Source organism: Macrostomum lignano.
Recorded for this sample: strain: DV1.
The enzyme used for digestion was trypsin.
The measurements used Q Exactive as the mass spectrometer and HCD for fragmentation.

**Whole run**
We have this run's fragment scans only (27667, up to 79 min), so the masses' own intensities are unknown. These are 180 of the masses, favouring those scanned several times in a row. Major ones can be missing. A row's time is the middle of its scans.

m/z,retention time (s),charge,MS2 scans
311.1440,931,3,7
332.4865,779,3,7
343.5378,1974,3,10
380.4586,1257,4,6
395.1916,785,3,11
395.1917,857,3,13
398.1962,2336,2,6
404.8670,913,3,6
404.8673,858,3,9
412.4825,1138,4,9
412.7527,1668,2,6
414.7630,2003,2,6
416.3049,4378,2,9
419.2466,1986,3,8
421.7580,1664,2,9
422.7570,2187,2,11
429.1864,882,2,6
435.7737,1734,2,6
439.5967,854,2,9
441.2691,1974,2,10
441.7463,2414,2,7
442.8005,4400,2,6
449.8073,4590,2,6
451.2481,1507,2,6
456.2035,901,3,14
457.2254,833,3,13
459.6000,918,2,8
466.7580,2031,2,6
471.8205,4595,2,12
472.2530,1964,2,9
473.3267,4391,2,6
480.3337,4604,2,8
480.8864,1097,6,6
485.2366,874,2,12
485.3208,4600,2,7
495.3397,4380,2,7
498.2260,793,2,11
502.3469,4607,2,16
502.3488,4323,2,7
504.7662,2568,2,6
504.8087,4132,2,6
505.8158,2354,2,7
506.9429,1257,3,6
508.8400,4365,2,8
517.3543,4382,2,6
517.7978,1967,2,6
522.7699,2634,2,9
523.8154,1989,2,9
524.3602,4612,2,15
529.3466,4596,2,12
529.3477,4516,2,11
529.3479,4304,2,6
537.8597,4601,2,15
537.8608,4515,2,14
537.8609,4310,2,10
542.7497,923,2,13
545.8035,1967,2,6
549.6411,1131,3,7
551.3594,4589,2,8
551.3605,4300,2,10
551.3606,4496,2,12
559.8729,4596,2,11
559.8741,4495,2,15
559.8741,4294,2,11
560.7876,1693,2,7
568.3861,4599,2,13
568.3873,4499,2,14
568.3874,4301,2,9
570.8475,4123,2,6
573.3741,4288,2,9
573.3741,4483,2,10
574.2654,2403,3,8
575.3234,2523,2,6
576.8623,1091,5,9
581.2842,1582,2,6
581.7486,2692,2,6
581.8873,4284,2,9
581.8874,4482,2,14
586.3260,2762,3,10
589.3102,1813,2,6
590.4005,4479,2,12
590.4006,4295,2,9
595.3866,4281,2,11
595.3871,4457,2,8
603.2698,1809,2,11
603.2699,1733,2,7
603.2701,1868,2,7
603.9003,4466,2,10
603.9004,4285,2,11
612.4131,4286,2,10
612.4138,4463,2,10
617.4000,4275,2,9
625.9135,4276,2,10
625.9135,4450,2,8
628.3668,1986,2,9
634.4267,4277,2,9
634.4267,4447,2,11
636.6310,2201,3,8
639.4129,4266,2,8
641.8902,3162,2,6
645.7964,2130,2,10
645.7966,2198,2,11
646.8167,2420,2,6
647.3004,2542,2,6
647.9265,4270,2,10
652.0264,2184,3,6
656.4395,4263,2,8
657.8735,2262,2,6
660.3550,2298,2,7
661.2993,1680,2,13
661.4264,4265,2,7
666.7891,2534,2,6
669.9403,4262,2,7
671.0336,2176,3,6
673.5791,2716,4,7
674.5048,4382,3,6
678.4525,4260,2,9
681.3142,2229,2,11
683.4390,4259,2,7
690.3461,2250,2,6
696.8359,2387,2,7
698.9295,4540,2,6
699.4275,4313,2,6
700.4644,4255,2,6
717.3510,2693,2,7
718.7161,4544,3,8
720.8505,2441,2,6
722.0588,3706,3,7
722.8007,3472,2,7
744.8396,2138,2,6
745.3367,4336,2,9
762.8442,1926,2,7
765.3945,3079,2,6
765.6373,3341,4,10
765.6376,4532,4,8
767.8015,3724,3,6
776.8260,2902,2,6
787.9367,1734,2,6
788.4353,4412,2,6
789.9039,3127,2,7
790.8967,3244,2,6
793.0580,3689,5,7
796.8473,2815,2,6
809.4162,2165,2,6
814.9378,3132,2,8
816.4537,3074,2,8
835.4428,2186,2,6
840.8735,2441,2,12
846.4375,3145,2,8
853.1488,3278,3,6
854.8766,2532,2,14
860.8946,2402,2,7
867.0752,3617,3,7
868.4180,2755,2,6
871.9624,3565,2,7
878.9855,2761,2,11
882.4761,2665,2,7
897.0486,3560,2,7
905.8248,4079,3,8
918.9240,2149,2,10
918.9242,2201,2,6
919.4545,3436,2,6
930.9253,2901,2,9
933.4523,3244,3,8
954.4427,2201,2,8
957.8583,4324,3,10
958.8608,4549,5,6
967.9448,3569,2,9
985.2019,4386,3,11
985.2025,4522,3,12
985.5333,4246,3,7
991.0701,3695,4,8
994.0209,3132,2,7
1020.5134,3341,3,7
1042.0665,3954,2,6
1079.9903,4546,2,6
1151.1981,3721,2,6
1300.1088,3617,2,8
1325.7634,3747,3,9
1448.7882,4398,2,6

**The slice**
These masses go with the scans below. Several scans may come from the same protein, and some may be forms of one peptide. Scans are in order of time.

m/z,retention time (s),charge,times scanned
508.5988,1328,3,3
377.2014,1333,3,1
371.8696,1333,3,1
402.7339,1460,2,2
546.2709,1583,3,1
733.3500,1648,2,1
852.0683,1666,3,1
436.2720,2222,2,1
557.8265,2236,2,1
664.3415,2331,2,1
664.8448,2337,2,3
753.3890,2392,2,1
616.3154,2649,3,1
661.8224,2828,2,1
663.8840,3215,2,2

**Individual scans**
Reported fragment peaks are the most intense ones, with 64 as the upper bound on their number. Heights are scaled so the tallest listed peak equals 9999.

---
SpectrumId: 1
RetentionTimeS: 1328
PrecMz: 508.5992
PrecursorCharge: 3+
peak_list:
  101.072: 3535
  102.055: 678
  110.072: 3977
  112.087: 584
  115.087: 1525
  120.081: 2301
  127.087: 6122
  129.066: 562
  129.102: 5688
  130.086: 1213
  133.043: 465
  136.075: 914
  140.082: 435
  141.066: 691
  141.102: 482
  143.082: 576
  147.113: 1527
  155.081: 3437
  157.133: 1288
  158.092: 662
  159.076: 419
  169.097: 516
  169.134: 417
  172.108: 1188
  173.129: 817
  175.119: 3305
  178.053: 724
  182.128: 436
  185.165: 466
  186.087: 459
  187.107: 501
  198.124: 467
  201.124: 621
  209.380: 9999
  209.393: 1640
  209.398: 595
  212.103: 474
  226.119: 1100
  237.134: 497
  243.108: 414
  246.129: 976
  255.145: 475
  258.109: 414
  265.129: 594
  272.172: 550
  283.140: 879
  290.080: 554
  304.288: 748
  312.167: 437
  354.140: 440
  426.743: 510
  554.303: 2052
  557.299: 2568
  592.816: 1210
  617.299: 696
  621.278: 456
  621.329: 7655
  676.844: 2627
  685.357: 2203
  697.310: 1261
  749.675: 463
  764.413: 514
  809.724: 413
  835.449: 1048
Candidates:
* GPQGAGGFAARPQGPR - 99%
Protein: 40S ribosomal protein S26 (BOX15_Mlig001699g1, A0A267GPE8)
Peak labels:
  101.072 Q immonium
  112.087 R-NH3 immonium
  115.087 int. AA-CO
  120.081 F immonium
  127.087 a2
  129.066 int. GA
  143.082 int. AA
  155.081 b2
  158.092 y1-NH3
  175.119 y1
  186.087 int. QG
  198.124 int. PQ-CO
  226.119 int. PQ
  243.108 int. GAGG
  255.145 a3
  265.129 b3-H2O
  272.172 y2
  283.140 b3
  312.167 y3-NH3
  426.743 y8++
  554.303 y5
  557.299 y11++
  592.816 y12++
  621.329 y13++
  676.844 y14-NH3++
  685.357 y14++
  764.413 y7-NH3
  835.449 y8-NH3

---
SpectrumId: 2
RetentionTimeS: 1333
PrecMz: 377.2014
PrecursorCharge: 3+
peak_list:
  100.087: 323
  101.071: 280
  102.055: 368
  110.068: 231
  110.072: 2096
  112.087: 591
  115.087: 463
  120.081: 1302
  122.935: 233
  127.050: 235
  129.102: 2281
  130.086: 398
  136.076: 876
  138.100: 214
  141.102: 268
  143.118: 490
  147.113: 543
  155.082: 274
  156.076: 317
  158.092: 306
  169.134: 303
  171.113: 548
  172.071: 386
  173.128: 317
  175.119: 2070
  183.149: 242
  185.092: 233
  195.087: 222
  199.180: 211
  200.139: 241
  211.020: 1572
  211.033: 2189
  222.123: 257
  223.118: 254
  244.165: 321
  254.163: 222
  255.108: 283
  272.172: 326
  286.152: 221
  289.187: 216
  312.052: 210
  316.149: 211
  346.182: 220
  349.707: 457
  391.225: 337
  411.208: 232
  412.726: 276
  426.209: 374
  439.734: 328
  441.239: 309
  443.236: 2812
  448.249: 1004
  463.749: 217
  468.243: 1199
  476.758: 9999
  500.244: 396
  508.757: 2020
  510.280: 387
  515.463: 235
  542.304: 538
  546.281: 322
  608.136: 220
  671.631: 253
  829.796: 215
Candidates:
* IGNM(ox)RVPGNR - 99%
Protein: Death-associated protein 1 (A0A1I8HH18)
Peak labels:
  112.087 R-NH3 immonium
  143.118 a2
  158.092 y1-NH3
  171.113 b2
  175.119 y1
  222.123 y4++
  346.182 y3
  349.707 y6++
  426.209 y4-NH3
  443.236 y4
  476.758 y9-CH4SO++
  500.244 y9-NH3++
  508.757 y9++
  542.304 y5

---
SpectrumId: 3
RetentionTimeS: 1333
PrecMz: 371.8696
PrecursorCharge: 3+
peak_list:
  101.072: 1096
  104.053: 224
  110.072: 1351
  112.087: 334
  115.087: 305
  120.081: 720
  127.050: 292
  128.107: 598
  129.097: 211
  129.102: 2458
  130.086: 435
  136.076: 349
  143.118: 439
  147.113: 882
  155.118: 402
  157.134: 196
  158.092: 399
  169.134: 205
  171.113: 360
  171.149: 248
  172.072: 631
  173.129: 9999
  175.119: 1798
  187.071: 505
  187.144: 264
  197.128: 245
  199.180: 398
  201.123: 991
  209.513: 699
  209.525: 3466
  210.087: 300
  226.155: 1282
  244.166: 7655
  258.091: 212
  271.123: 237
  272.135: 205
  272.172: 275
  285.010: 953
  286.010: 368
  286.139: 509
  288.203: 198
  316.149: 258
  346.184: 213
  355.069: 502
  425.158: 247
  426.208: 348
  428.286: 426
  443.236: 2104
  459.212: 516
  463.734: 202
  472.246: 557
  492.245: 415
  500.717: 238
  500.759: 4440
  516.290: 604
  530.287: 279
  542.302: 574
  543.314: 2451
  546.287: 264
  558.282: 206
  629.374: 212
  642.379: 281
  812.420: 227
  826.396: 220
Compared with scan 2, this peptide measures about 16.00 Da lighter. The peaks in common include that scan's b2, y1, y3, y4 and y5. Moved by the same mass, divided by the ion's charge: scan 2's y9++ to 500.759.
Candidates:
* IGNMRVPGNR - 99%
Protein: Death-associated protein 1 (A0A1I8HH18)
Peak labels:
  104.053 M immonium
  112.087 R-NH3 immonium
  143.118 a2
  158.092 y1-NH3
  171.113 b2
  175.119 y1
  272.135 y2-NH3
  346.184 y3
  426.208 y4-NH3
  443.236 y4
  459.212 int. GNMR
  463.734 y8-NH3++
  472.246 y8++
  492.245 y9-NH3++
  500.759 y9++
  542.302 y5
  812.420 y7-NH3
Probably mixed in: TVDALPK (2+), giving y1 147.113, b2 201.123, y2 244.166, b3 316.149, y4 428.286, y5 543.314, y6 642.379

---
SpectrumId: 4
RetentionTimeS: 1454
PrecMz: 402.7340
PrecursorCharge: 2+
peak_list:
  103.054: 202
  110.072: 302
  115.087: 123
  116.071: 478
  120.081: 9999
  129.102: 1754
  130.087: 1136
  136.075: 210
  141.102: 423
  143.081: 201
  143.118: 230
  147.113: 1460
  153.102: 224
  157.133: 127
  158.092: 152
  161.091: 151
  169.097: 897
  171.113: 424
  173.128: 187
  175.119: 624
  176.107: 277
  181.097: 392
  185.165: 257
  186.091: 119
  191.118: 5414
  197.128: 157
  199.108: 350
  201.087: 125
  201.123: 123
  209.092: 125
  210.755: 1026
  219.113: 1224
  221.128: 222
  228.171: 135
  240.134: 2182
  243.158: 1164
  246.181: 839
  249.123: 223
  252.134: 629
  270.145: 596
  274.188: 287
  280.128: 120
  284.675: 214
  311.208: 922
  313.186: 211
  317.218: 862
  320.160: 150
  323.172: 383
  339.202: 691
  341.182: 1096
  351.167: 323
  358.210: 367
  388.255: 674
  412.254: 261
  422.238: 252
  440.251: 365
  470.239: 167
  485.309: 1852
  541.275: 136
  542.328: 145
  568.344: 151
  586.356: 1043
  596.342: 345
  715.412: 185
Candidates:
* AFTPAAVK - 99%
Protein: Death-associated protein 1 (A0A1I8HH18)
Peak labels:
  115.087 int. AA-CO
  120.081 F immonium
  129.102 y1-H2O
  130.087 y1-NH3
  141.102 int. PA-CO
  143.081 int. AA
  143.118 int. AV-CO
  147.113 y1
  169.097 int. PA
  171.113 int. AV
  181.097 int. TP-H2O
  191.118 a2
  199.108 int. TP
  219.113 b2
  221.128 int. FT-CO
  228.171 y2-H2O
  240.134 int. PAA
  243.158 y5++
  246.181 y2
  249.123 int. FT
  252.134 int. TPA-H2O
  270.145 int. TPA
  284.675 y6-H2O++
  317.218 y3
  320.160 b3
  339.202 int. PAAV
  341.182 int. TPAA
  358.210 y7-H2O++
  388.255 y4
  470.239 b5-H2O
  485.309 y5
  541.275 b6-H2O
  568.344 y6-H2O
  586.356 y6
  715.412 y7-H2O

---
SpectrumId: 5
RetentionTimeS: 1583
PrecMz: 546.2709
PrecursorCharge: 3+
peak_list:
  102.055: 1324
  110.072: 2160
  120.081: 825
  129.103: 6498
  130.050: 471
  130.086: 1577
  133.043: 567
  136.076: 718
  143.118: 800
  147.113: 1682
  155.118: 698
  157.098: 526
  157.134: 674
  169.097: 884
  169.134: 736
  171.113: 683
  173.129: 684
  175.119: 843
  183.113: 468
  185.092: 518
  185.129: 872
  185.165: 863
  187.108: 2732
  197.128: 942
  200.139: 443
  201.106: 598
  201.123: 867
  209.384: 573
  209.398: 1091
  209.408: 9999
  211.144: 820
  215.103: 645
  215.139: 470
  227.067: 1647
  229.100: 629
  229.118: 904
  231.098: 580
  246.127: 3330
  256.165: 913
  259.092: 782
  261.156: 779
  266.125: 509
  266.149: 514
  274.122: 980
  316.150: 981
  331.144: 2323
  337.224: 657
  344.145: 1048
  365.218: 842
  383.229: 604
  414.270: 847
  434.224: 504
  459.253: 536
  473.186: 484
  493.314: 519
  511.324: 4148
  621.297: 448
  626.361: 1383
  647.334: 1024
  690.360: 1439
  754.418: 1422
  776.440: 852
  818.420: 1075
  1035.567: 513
Candidates:
* (ac)-SDVEEMKAGHPPAVK - 99%
Protein: Death-associated protein 1 (A0A1I8HH18)
Peak labels:
  102.055 a1
  110.072 H immonium
  129.103 y1-H2O
  130.050 b1
  130.086 y1-NH3
  147.113 y1
  227.067 b2-H2O
  256.165 y5++
  266.125 int. AGH
  266.149 int. PPA
  316.150 a3
  344.145 b3
  365.218 int. PPAV
  414.270 y4
  473.186 b4
  511.324 y5
  647.334 y12++
  776.440 y8
  1035.567 y10

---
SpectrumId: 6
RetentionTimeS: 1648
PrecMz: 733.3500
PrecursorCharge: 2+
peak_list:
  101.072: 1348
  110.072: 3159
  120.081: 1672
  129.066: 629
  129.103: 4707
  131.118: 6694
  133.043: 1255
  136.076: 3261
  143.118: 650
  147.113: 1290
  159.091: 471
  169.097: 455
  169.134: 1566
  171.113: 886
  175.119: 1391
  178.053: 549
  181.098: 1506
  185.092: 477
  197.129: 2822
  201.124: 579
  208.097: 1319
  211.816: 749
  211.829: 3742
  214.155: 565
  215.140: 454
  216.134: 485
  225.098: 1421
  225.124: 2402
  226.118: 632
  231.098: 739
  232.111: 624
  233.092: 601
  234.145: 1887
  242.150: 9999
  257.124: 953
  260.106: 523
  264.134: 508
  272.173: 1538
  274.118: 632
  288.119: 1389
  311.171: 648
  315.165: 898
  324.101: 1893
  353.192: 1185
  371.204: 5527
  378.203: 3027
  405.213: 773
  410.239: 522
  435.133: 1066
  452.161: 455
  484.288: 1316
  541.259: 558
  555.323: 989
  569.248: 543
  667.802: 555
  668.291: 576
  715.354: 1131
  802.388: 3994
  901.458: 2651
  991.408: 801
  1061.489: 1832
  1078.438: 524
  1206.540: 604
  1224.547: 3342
Candidates:
* LQYC(cam)VSC(cam)AIHSK - 99%
Protein: 40S ribosomal protein S26 (BOX15_Mlig001699g1, A0A267GPE8)
Peak labels:
  101.072 Q immonium
  110.072 H immonium
  129.103 y1-H2O
  133.043 C(cam) immonium
  136.076 Y immonium
  147.113 y1
  214.155 a2
  216.134 y2-H2O
  225.098 int. HS
  225.124 b2-NH3
  232.111 int. C(cam)V-CO
  234.145 y2
  242.150 b2
  260.106 int. C(cam)V
  324.101 int. YC(cam)
  353.192 y3-H2O
  371.204 y3
  405.213 b3
  452.161 int. QYC(cam)
  484.288 y4
  555.323 y5
  667.802 y11-H2O++
  668.291 y11-NH3++
  715.354 y6
  802.388 y7
  901.458 y8
  1061.489 y9
  1206.540 y10-H2O
  1224.547 y10

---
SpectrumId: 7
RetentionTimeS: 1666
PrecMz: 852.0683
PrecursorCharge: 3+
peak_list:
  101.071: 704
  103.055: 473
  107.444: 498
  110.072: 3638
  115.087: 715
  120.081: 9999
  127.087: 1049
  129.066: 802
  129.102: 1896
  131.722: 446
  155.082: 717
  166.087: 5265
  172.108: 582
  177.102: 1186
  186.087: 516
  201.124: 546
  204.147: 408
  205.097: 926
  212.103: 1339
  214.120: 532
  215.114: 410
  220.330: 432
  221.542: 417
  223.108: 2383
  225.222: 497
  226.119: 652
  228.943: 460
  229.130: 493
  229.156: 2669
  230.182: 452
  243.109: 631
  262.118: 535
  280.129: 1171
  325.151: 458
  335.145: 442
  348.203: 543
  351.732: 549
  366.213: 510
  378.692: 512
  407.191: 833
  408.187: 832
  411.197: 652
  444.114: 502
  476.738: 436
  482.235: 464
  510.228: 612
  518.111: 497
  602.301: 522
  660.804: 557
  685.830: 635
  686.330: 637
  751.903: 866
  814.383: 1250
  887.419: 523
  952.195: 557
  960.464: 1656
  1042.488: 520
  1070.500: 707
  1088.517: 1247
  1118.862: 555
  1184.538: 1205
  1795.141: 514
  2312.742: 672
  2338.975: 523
Candidates:
* FGGPSRPDQGAGGPGGAQGGRGPQGAGGF - 90%
Protein: 40S ribosomal protein S26 (BOX15_Mlig001699g1, A0A267GPE8)
Peak labels:
  101.071 Q immonium
  120.081 F immonium
  127.087 int. GP-CO
  129.066 int. GA
  155.082 int. GP
  166.087 y1
  177.102 a2
  186.087 int. QG
  205.097 b2
  212.103 int. GGP
  223.108 y2
  226.119 int. PQ
  243.109 int. QGG
  262.118 b3
  280.129 y3
  408.187 y5
  411.197 int. PGGAQ
  602.301 b6
  660.804 b15-H2O++
  685.830 y16++
  686.330 y16++ 13C
  814.383 b8
  960.464 y11
  1070.500 b11
  1088.517 y12
  1184.538 b13

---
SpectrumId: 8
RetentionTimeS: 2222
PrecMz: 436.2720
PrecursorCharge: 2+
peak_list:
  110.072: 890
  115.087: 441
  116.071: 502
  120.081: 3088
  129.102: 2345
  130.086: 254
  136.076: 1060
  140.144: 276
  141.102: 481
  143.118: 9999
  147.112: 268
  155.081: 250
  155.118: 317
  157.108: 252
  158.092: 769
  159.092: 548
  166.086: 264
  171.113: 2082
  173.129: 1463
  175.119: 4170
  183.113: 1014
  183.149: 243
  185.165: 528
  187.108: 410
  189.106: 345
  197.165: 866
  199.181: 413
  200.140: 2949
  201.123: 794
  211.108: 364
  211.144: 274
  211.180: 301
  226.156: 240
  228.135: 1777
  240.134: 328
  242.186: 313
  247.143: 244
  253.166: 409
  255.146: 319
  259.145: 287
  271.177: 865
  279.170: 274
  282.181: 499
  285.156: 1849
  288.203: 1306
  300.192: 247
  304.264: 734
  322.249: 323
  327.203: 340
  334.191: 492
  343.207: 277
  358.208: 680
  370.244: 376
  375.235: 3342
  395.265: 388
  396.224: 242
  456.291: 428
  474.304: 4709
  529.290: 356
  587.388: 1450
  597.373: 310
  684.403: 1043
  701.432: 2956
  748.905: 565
Candidates:
* GLNLVSIR - 99%
Protein: ADP-ribosylation factor-like protein 3 (BOX15_Mlig030402g2, A0A267ER53)
Peak labels:
  143.118 a2
  157.108 y1-H2O
  158.092 y1-NH3
  171.113 b2
  173.129 int. SI-CO
  175.119 y1
  183.113 int. SI-H2O
  187.108 int. VS
  200.140 int. LN-CO
  201.123 int. SI
  228.135 int. LN
  271.177 y2-NH3
  282.181 int. LVS-H2O
  285.156 b3
  288.203 y2
  300.192 int. LVS
  327.203 int. NLV
  358.208 y3-NH3
  375.235 y3
  456.291 y4-H2O
  474.304 y4
  587.388 y5
  684.403 y6-NH3
  701.432 y6

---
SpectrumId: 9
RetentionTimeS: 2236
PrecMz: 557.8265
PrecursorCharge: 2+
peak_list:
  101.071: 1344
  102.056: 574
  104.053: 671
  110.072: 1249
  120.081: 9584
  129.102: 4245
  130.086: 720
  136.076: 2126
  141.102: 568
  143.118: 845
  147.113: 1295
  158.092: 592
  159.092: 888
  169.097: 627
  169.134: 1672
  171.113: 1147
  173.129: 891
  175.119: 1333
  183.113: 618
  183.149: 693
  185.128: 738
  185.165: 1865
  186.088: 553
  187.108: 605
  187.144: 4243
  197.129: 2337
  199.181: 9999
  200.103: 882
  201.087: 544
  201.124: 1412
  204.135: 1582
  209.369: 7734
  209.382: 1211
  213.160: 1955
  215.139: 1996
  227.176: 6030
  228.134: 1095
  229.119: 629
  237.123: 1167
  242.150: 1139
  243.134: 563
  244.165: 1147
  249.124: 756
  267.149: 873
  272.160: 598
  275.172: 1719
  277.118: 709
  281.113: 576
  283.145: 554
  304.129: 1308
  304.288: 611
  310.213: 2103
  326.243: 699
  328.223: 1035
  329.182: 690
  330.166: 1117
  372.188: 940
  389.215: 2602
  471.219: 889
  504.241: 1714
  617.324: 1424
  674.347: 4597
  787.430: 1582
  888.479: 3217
Candidates:
* ILTLGLDNAGK - 99%
Protein: ADP-ribosylation factor-like protein 3 (BOX15_Mlig030402g2, A0A267ER53)
Peak labels:
  129.102 y1-H2O
  130.086 y1-NH3
  147.113 y1
  187.108 y2-NH3
  199.181 a2
  204.135 y2
  227.176 b2
  272.160 int. TLG
  275.172 y3
  310.213 b3-H2O
  328.223 b3
  372.188 y4-NH3
  389.215 y4
  504.241 y5
  617.324 y6
  674.347 y7
  787.430 y8
  888.479 y9

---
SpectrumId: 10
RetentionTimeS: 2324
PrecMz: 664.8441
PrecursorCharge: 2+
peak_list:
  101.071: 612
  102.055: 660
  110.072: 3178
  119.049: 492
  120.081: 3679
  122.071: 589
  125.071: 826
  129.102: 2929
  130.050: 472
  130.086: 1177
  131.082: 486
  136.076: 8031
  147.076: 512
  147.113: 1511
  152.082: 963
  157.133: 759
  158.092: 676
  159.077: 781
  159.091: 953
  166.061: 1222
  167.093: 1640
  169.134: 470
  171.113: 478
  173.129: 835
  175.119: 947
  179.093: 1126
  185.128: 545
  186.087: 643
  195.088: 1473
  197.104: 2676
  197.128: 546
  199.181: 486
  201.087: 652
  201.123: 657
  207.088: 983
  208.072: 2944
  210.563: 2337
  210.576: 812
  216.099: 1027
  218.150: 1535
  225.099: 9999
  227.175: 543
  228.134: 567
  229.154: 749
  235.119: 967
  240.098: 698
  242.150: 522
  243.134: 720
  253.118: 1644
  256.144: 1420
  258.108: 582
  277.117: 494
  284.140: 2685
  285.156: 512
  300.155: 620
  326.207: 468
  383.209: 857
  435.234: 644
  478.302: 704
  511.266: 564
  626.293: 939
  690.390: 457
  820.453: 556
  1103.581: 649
Candidates:
* SHPWVQDFIAK picked at isotope +1 - 99%
Protein: Uncharacterized protein (BOX15_Mlig011350g1, A0A267EXP9)
Peak labels:
  101.071 Q immonium
  110.072 H immonium
  120.081 F immonium
  129.102 y1-H2O
  130.086 y1-NH3
  147.113 y1
  159.091 W immonium
  197.104 a2
  201.123 y2-NH3
  207.088 b2-H2O
  218.150 y2
  225.099 b2
  383.209 int. PWV
  478.302 y4
  511.266 int. PWVQ
  626.293 int. PWVQD
  820.453 y7
  1103.581 y9

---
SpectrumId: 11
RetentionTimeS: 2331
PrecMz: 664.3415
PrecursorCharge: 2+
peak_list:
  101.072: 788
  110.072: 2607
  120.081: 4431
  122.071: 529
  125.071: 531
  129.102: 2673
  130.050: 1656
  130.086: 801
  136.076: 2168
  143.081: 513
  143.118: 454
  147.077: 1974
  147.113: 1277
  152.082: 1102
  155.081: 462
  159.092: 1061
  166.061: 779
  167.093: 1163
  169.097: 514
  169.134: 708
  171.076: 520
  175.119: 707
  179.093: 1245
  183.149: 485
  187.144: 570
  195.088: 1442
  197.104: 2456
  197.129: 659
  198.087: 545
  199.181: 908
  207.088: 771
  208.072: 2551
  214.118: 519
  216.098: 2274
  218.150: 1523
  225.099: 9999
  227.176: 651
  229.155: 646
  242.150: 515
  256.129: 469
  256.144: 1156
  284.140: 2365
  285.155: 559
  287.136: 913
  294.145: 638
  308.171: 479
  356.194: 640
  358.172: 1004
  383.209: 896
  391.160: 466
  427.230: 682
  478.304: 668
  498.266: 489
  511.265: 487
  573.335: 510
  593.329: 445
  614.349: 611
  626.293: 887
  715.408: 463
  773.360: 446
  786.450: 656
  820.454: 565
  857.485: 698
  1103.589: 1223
Candidates:
* SHPWVQDFIAK - 90%
Protein: Uncharacterized protein (BOX15_Mlig011350g1, A0A267EXP9)
Peak labels:
  101.072 Q immonium
  110.072 H immonium
  120.081 F immonium
  129.102 y1-H2O
  130.086 y1-NH3
  147.113 y1
  159.092 W immonium
  197.104 a2
  207.088 b2-H2O
  218.150 y2
  225.099 b2
  383.209 int. PWV
  391.160 int. QDF
  478.304 y4
  511.265 int. PWVQ
  593.329 y5
  626.293 int. PWVQD
  773.360 int. PWVQDF
  820.454 y7
  1103.589 y9

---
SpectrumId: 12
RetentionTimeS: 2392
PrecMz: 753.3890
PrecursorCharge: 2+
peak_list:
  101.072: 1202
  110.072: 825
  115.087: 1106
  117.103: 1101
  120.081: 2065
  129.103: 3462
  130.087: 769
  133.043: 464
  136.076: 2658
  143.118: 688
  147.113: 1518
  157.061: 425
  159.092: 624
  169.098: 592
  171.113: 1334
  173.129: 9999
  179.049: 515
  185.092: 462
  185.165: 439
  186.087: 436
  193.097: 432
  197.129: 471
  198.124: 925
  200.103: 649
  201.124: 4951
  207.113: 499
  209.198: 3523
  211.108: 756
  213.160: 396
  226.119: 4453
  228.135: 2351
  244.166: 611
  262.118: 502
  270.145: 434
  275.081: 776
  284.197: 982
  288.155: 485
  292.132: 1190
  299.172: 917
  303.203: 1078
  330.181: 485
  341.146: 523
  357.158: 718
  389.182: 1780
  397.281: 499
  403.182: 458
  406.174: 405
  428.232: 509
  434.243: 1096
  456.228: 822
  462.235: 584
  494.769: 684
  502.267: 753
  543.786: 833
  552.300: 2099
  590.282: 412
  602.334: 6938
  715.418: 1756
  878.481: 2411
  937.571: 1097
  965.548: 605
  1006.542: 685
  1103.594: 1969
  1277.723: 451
Candidates:
* SLSDPQYLPAMGVK - 99%
Protein: SERPIN domain-containing protein (A0A1I8II31)
Peak labels:
  101.072 Q immonium
  129.103 y1-H2O
  130.087 y1-NH3
  136.076 Y immonium
  147.113 y1
  169.098 int. PA
  173.129 a2
  198.124 int. PQ-CO
  201.124 b2
  226.119 int. PQ
  270.145 b3-H2O
  288.155 b3
  292.132 int. QY
  303.203 y3
  341.146 int. DPQ
  357.158 int. PAMG
  389.182 int. PQY
  403.182 b4
  434.243 y4
  456.228 int. PAMGV
  502.267 int. PQYL
  543.786 y10-NH3++
  552.300 y10++
  602.334 y6
  715.418 y7
  878.481 y8
  1006.542 y9
  1103.594 y10

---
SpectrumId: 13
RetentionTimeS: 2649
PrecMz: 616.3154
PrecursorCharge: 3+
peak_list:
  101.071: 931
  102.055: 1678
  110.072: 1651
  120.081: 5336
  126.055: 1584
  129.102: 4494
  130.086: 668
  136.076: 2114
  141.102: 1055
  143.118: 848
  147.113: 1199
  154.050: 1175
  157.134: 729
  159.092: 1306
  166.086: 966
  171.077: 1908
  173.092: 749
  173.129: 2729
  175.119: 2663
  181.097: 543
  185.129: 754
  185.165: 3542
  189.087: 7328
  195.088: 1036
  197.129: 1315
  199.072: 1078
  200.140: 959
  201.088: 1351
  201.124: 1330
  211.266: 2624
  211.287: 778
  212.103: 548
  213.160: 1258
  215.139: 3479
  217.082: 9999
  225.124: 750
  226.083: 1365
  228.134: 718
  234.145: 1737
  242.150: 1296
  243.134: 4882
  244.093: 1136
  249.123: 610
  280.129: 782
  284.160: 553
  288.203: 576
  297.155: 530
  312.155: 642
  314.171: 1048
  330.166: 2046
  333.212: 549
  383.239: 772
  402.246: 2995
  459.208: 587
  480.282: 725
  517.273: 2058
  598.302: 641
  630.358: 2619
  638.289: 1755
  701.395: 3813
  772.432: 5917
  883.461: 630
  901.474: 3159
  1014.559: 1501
Candidates:
* GHADLSGISTAENLFVSK picked at isotope +1 - 70%
Protein: SERPIN domain-containing protein (A0A1I8II31), if the peptide is right
Peak labels:
  102.055 E immonium
  110.072 H immonium
  120.081 F immonium
  129.102 y1-H2O
  130.086 y1-NH3
  147.113 y1
  195.088 b2
  234.145 y2
  333.212 y3
  480.282 y4
  638.289 b7

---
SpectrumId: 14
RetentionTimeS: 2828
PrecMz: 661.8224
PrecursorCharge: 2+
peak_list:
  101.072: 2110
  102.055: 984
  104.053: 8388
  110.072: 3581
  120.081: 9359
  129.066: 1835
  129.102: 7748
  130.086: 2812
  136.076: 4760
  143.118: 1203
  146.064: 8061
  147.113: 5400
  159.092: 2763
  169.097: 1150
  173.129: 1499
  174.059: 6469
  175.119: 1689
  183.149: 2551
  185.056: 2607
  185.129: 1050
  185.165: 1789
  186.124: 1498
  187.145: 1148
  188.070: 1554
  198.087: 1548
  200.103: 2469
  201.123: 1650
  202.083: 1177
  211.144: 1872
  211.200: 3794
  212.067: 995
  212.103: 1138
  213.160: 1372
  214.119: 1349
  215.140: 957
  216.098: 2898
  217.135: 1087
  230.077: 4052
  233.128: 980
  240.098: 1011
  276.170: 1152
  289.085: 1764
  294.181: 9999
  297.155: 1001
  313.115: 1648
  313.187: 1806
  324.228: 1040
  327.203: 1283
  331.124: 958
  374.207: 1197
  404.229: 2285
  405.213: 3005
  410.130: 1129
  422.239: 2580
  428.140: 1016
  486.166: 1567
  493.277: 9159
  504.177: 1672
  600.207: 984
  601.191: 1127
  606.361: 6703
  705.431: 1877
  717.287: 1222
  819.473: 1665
Candidates:
* (ac)-MDNTNVIAQFK - 99%
Protein: RNA helicase (A0A1I8JM69)
Peak labels:
  101.072 Q immonium
  104.053 M immonium
  120.081 F immonium
  129.102 y1-H2O
  130.086 y1-NH3
  146.064 a1
  147.113 y1
  174.059 b1
  185.129 int. IA
  185.165 int. VI-CO
  186.124 int. NV-CO
  198.087 int. NT-H2O
  200.103 int. AQ
  202.083 int. DN-CO
  213.160 int. VI
  214.119 int. NV
  216.098 int. NT
  230.077 int. DN
  276.170 y2-H2O
  289.085 b2
  294.181 y2
  313.115 int. DNT-H2O
  313.187 int. IAQ
  327.203 int. NVI
  331.124 int. DNT
  404.229 y3-H2O
  405.213 y3-NH3
  422.239 y3
  486.166 b4-H2O
  493.277 y4
  504.177 b4
  600.207 b5-H2O
  601.191 b5-NH3
  606.361 y5
  705.431 y6
  717.287 b6
  819.473 y7

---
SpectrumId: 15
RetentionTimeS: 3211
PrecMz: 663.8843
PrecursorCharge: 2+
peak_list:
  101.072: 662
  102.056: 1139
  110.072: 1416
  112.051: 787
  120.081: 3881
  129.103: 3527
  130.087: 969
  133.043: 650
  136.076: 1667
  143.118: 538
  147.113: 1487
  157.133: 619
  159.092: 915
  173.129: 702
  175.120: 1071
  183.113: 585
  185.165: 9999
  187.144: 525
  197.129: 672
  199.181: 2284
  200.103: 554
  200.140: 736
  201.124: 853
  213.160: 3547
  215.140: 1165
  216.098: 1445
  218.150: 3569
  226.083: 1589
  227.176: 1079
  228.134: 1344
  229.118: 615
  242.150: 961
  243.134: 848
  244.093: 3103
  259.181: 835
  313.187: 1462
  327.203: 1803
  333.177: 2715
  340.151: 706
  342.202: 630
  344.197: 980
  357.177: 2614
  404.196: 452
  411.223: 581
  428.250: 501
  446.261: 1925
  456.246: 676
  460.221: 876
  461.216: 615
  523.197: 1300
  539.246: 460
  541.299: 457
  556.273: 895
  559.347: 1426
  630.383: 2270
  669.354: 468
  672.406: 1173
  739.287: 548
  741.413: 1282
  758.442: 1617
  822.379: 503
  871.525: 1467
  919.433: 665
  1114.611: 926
Candidates:
* VLNELQALLDAK - 99%
Protein: C3H1-type domain-containing protein (A0A1I8GUC1)
Peak labels:
  101.072 Q immonium
  102.056 E immonium
  129.103 y1-H2O
  130.087 y1-NH3
  147.113 y1
  185.165 a2
  199.181 int. LL-CO
  200.103 int. QA
  200.140 y2-H2O
  201.124 y2-NH3
  213.160 b2
  215.140 int. EL-CO
  216.098 int. NE-CO
  218.150 y2
  226.083 int. NE-H2O
  227.176 int. LL
  228.134 int. LN
  229.118 int. LD
  242.150 int. LQ
  243.134 int. EL
  244.093 int. NE
  313.187 int. LQA
  327.203 b3
  333.177 y3
  342.202 int. LLD
  357.177 int. LNE
  428.250 y4-H2O
  446.261 y4
  456.246 b4
  559.347 y5
  630.383 y6
  741.413 y7-NH3
  758.442 y7
  871.525 y8
  1114.611 y10

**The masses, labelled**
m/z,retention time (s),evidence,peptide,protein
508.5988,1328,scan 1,GPQGAGGFAARPQGPR,40S ribosomal protein S26 (A0A267GPE8)
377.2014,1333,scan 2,IGNM(ox)RVPGNR,Death-associated protein 1 (A0A1I8HH18)
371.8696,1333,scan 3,IGNMRVPGNR,Death-associated protein 1 (A0A1I8HH18)
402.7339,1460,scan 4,AFTPAAVK,Death-associated protein 1 (A0A1I8HH18)
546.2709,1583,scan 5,(ac)-SDVEEMKAGHPPAVK,Death-associated protein 1 (A0A1I8HH18)
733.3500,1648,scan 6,LQYC(cam)VSC(cam)AIHSK,40S ribosomal protein S26 (A0A267GPE8)
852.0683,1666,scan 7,FGGPSRPDQGAGGPGGAQGGRGPQGAGGF,40S ribosomal protein S26 (A0A267GPE8)
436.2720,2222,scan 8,GLNLVSIR,ADP-ribosylation factor-like protein 3 (A0A267ER53)
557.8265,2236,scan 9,ILTLGLDNAGK,ADP-ribosylation factor-like protein 3 (A0A267ER53)
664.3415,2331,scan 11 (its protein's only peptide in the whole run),SHPWVQDFIAK,Uncharacterized protein (A0A267EXP9) (rests on one peptide)
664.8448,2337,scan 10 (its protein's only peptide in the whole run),SHPWVQDFIAK picked at isotope +1,Uncharacterized protein (A0A267EXP9) (rests on one peptide)
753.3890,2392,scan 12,SLSDPQYLPAMGVK,SERPIN domain-containing protein (A0A1I8II31)
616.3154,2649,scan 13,GHADLSGISTAENLFVSK picked at isotope +1 (uncertain),"SERPIN domain-containing protein (A0A1I8II31), if the peptide is right"
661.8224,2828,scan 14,(ac)-MDNTNVIAQFK,RNA helicase (A0A1I8JM69)
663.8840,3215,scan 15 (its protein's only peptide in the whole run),VLNELQALLDAK,C3H1-type domain-containing protein (A0A1I8GUC1) (rests on one peptide)

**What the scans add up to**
- Scans 1, 6 and 7: 3 peptides of 40S ribosomal protein S26 (BOX15_Mlig001699g1, A0A267GPE8). These scans cover residues 78-89 and 108-144 of its 144 residues.
- Scans 2, 3, 4 and 5: 3 peptides of Death-associated protein 1 (A0A1I8HH18). These scans cover residues 2-26 and 81-88 of its 114 residues.
- Scans 8 and 9: 2 peptides of ADP-ribosylation factor-like protein 3 (BOX15_Mlig030402g2, A0A267ER53). These scans cover residues 10-20 and 132-139 of its 172 residues.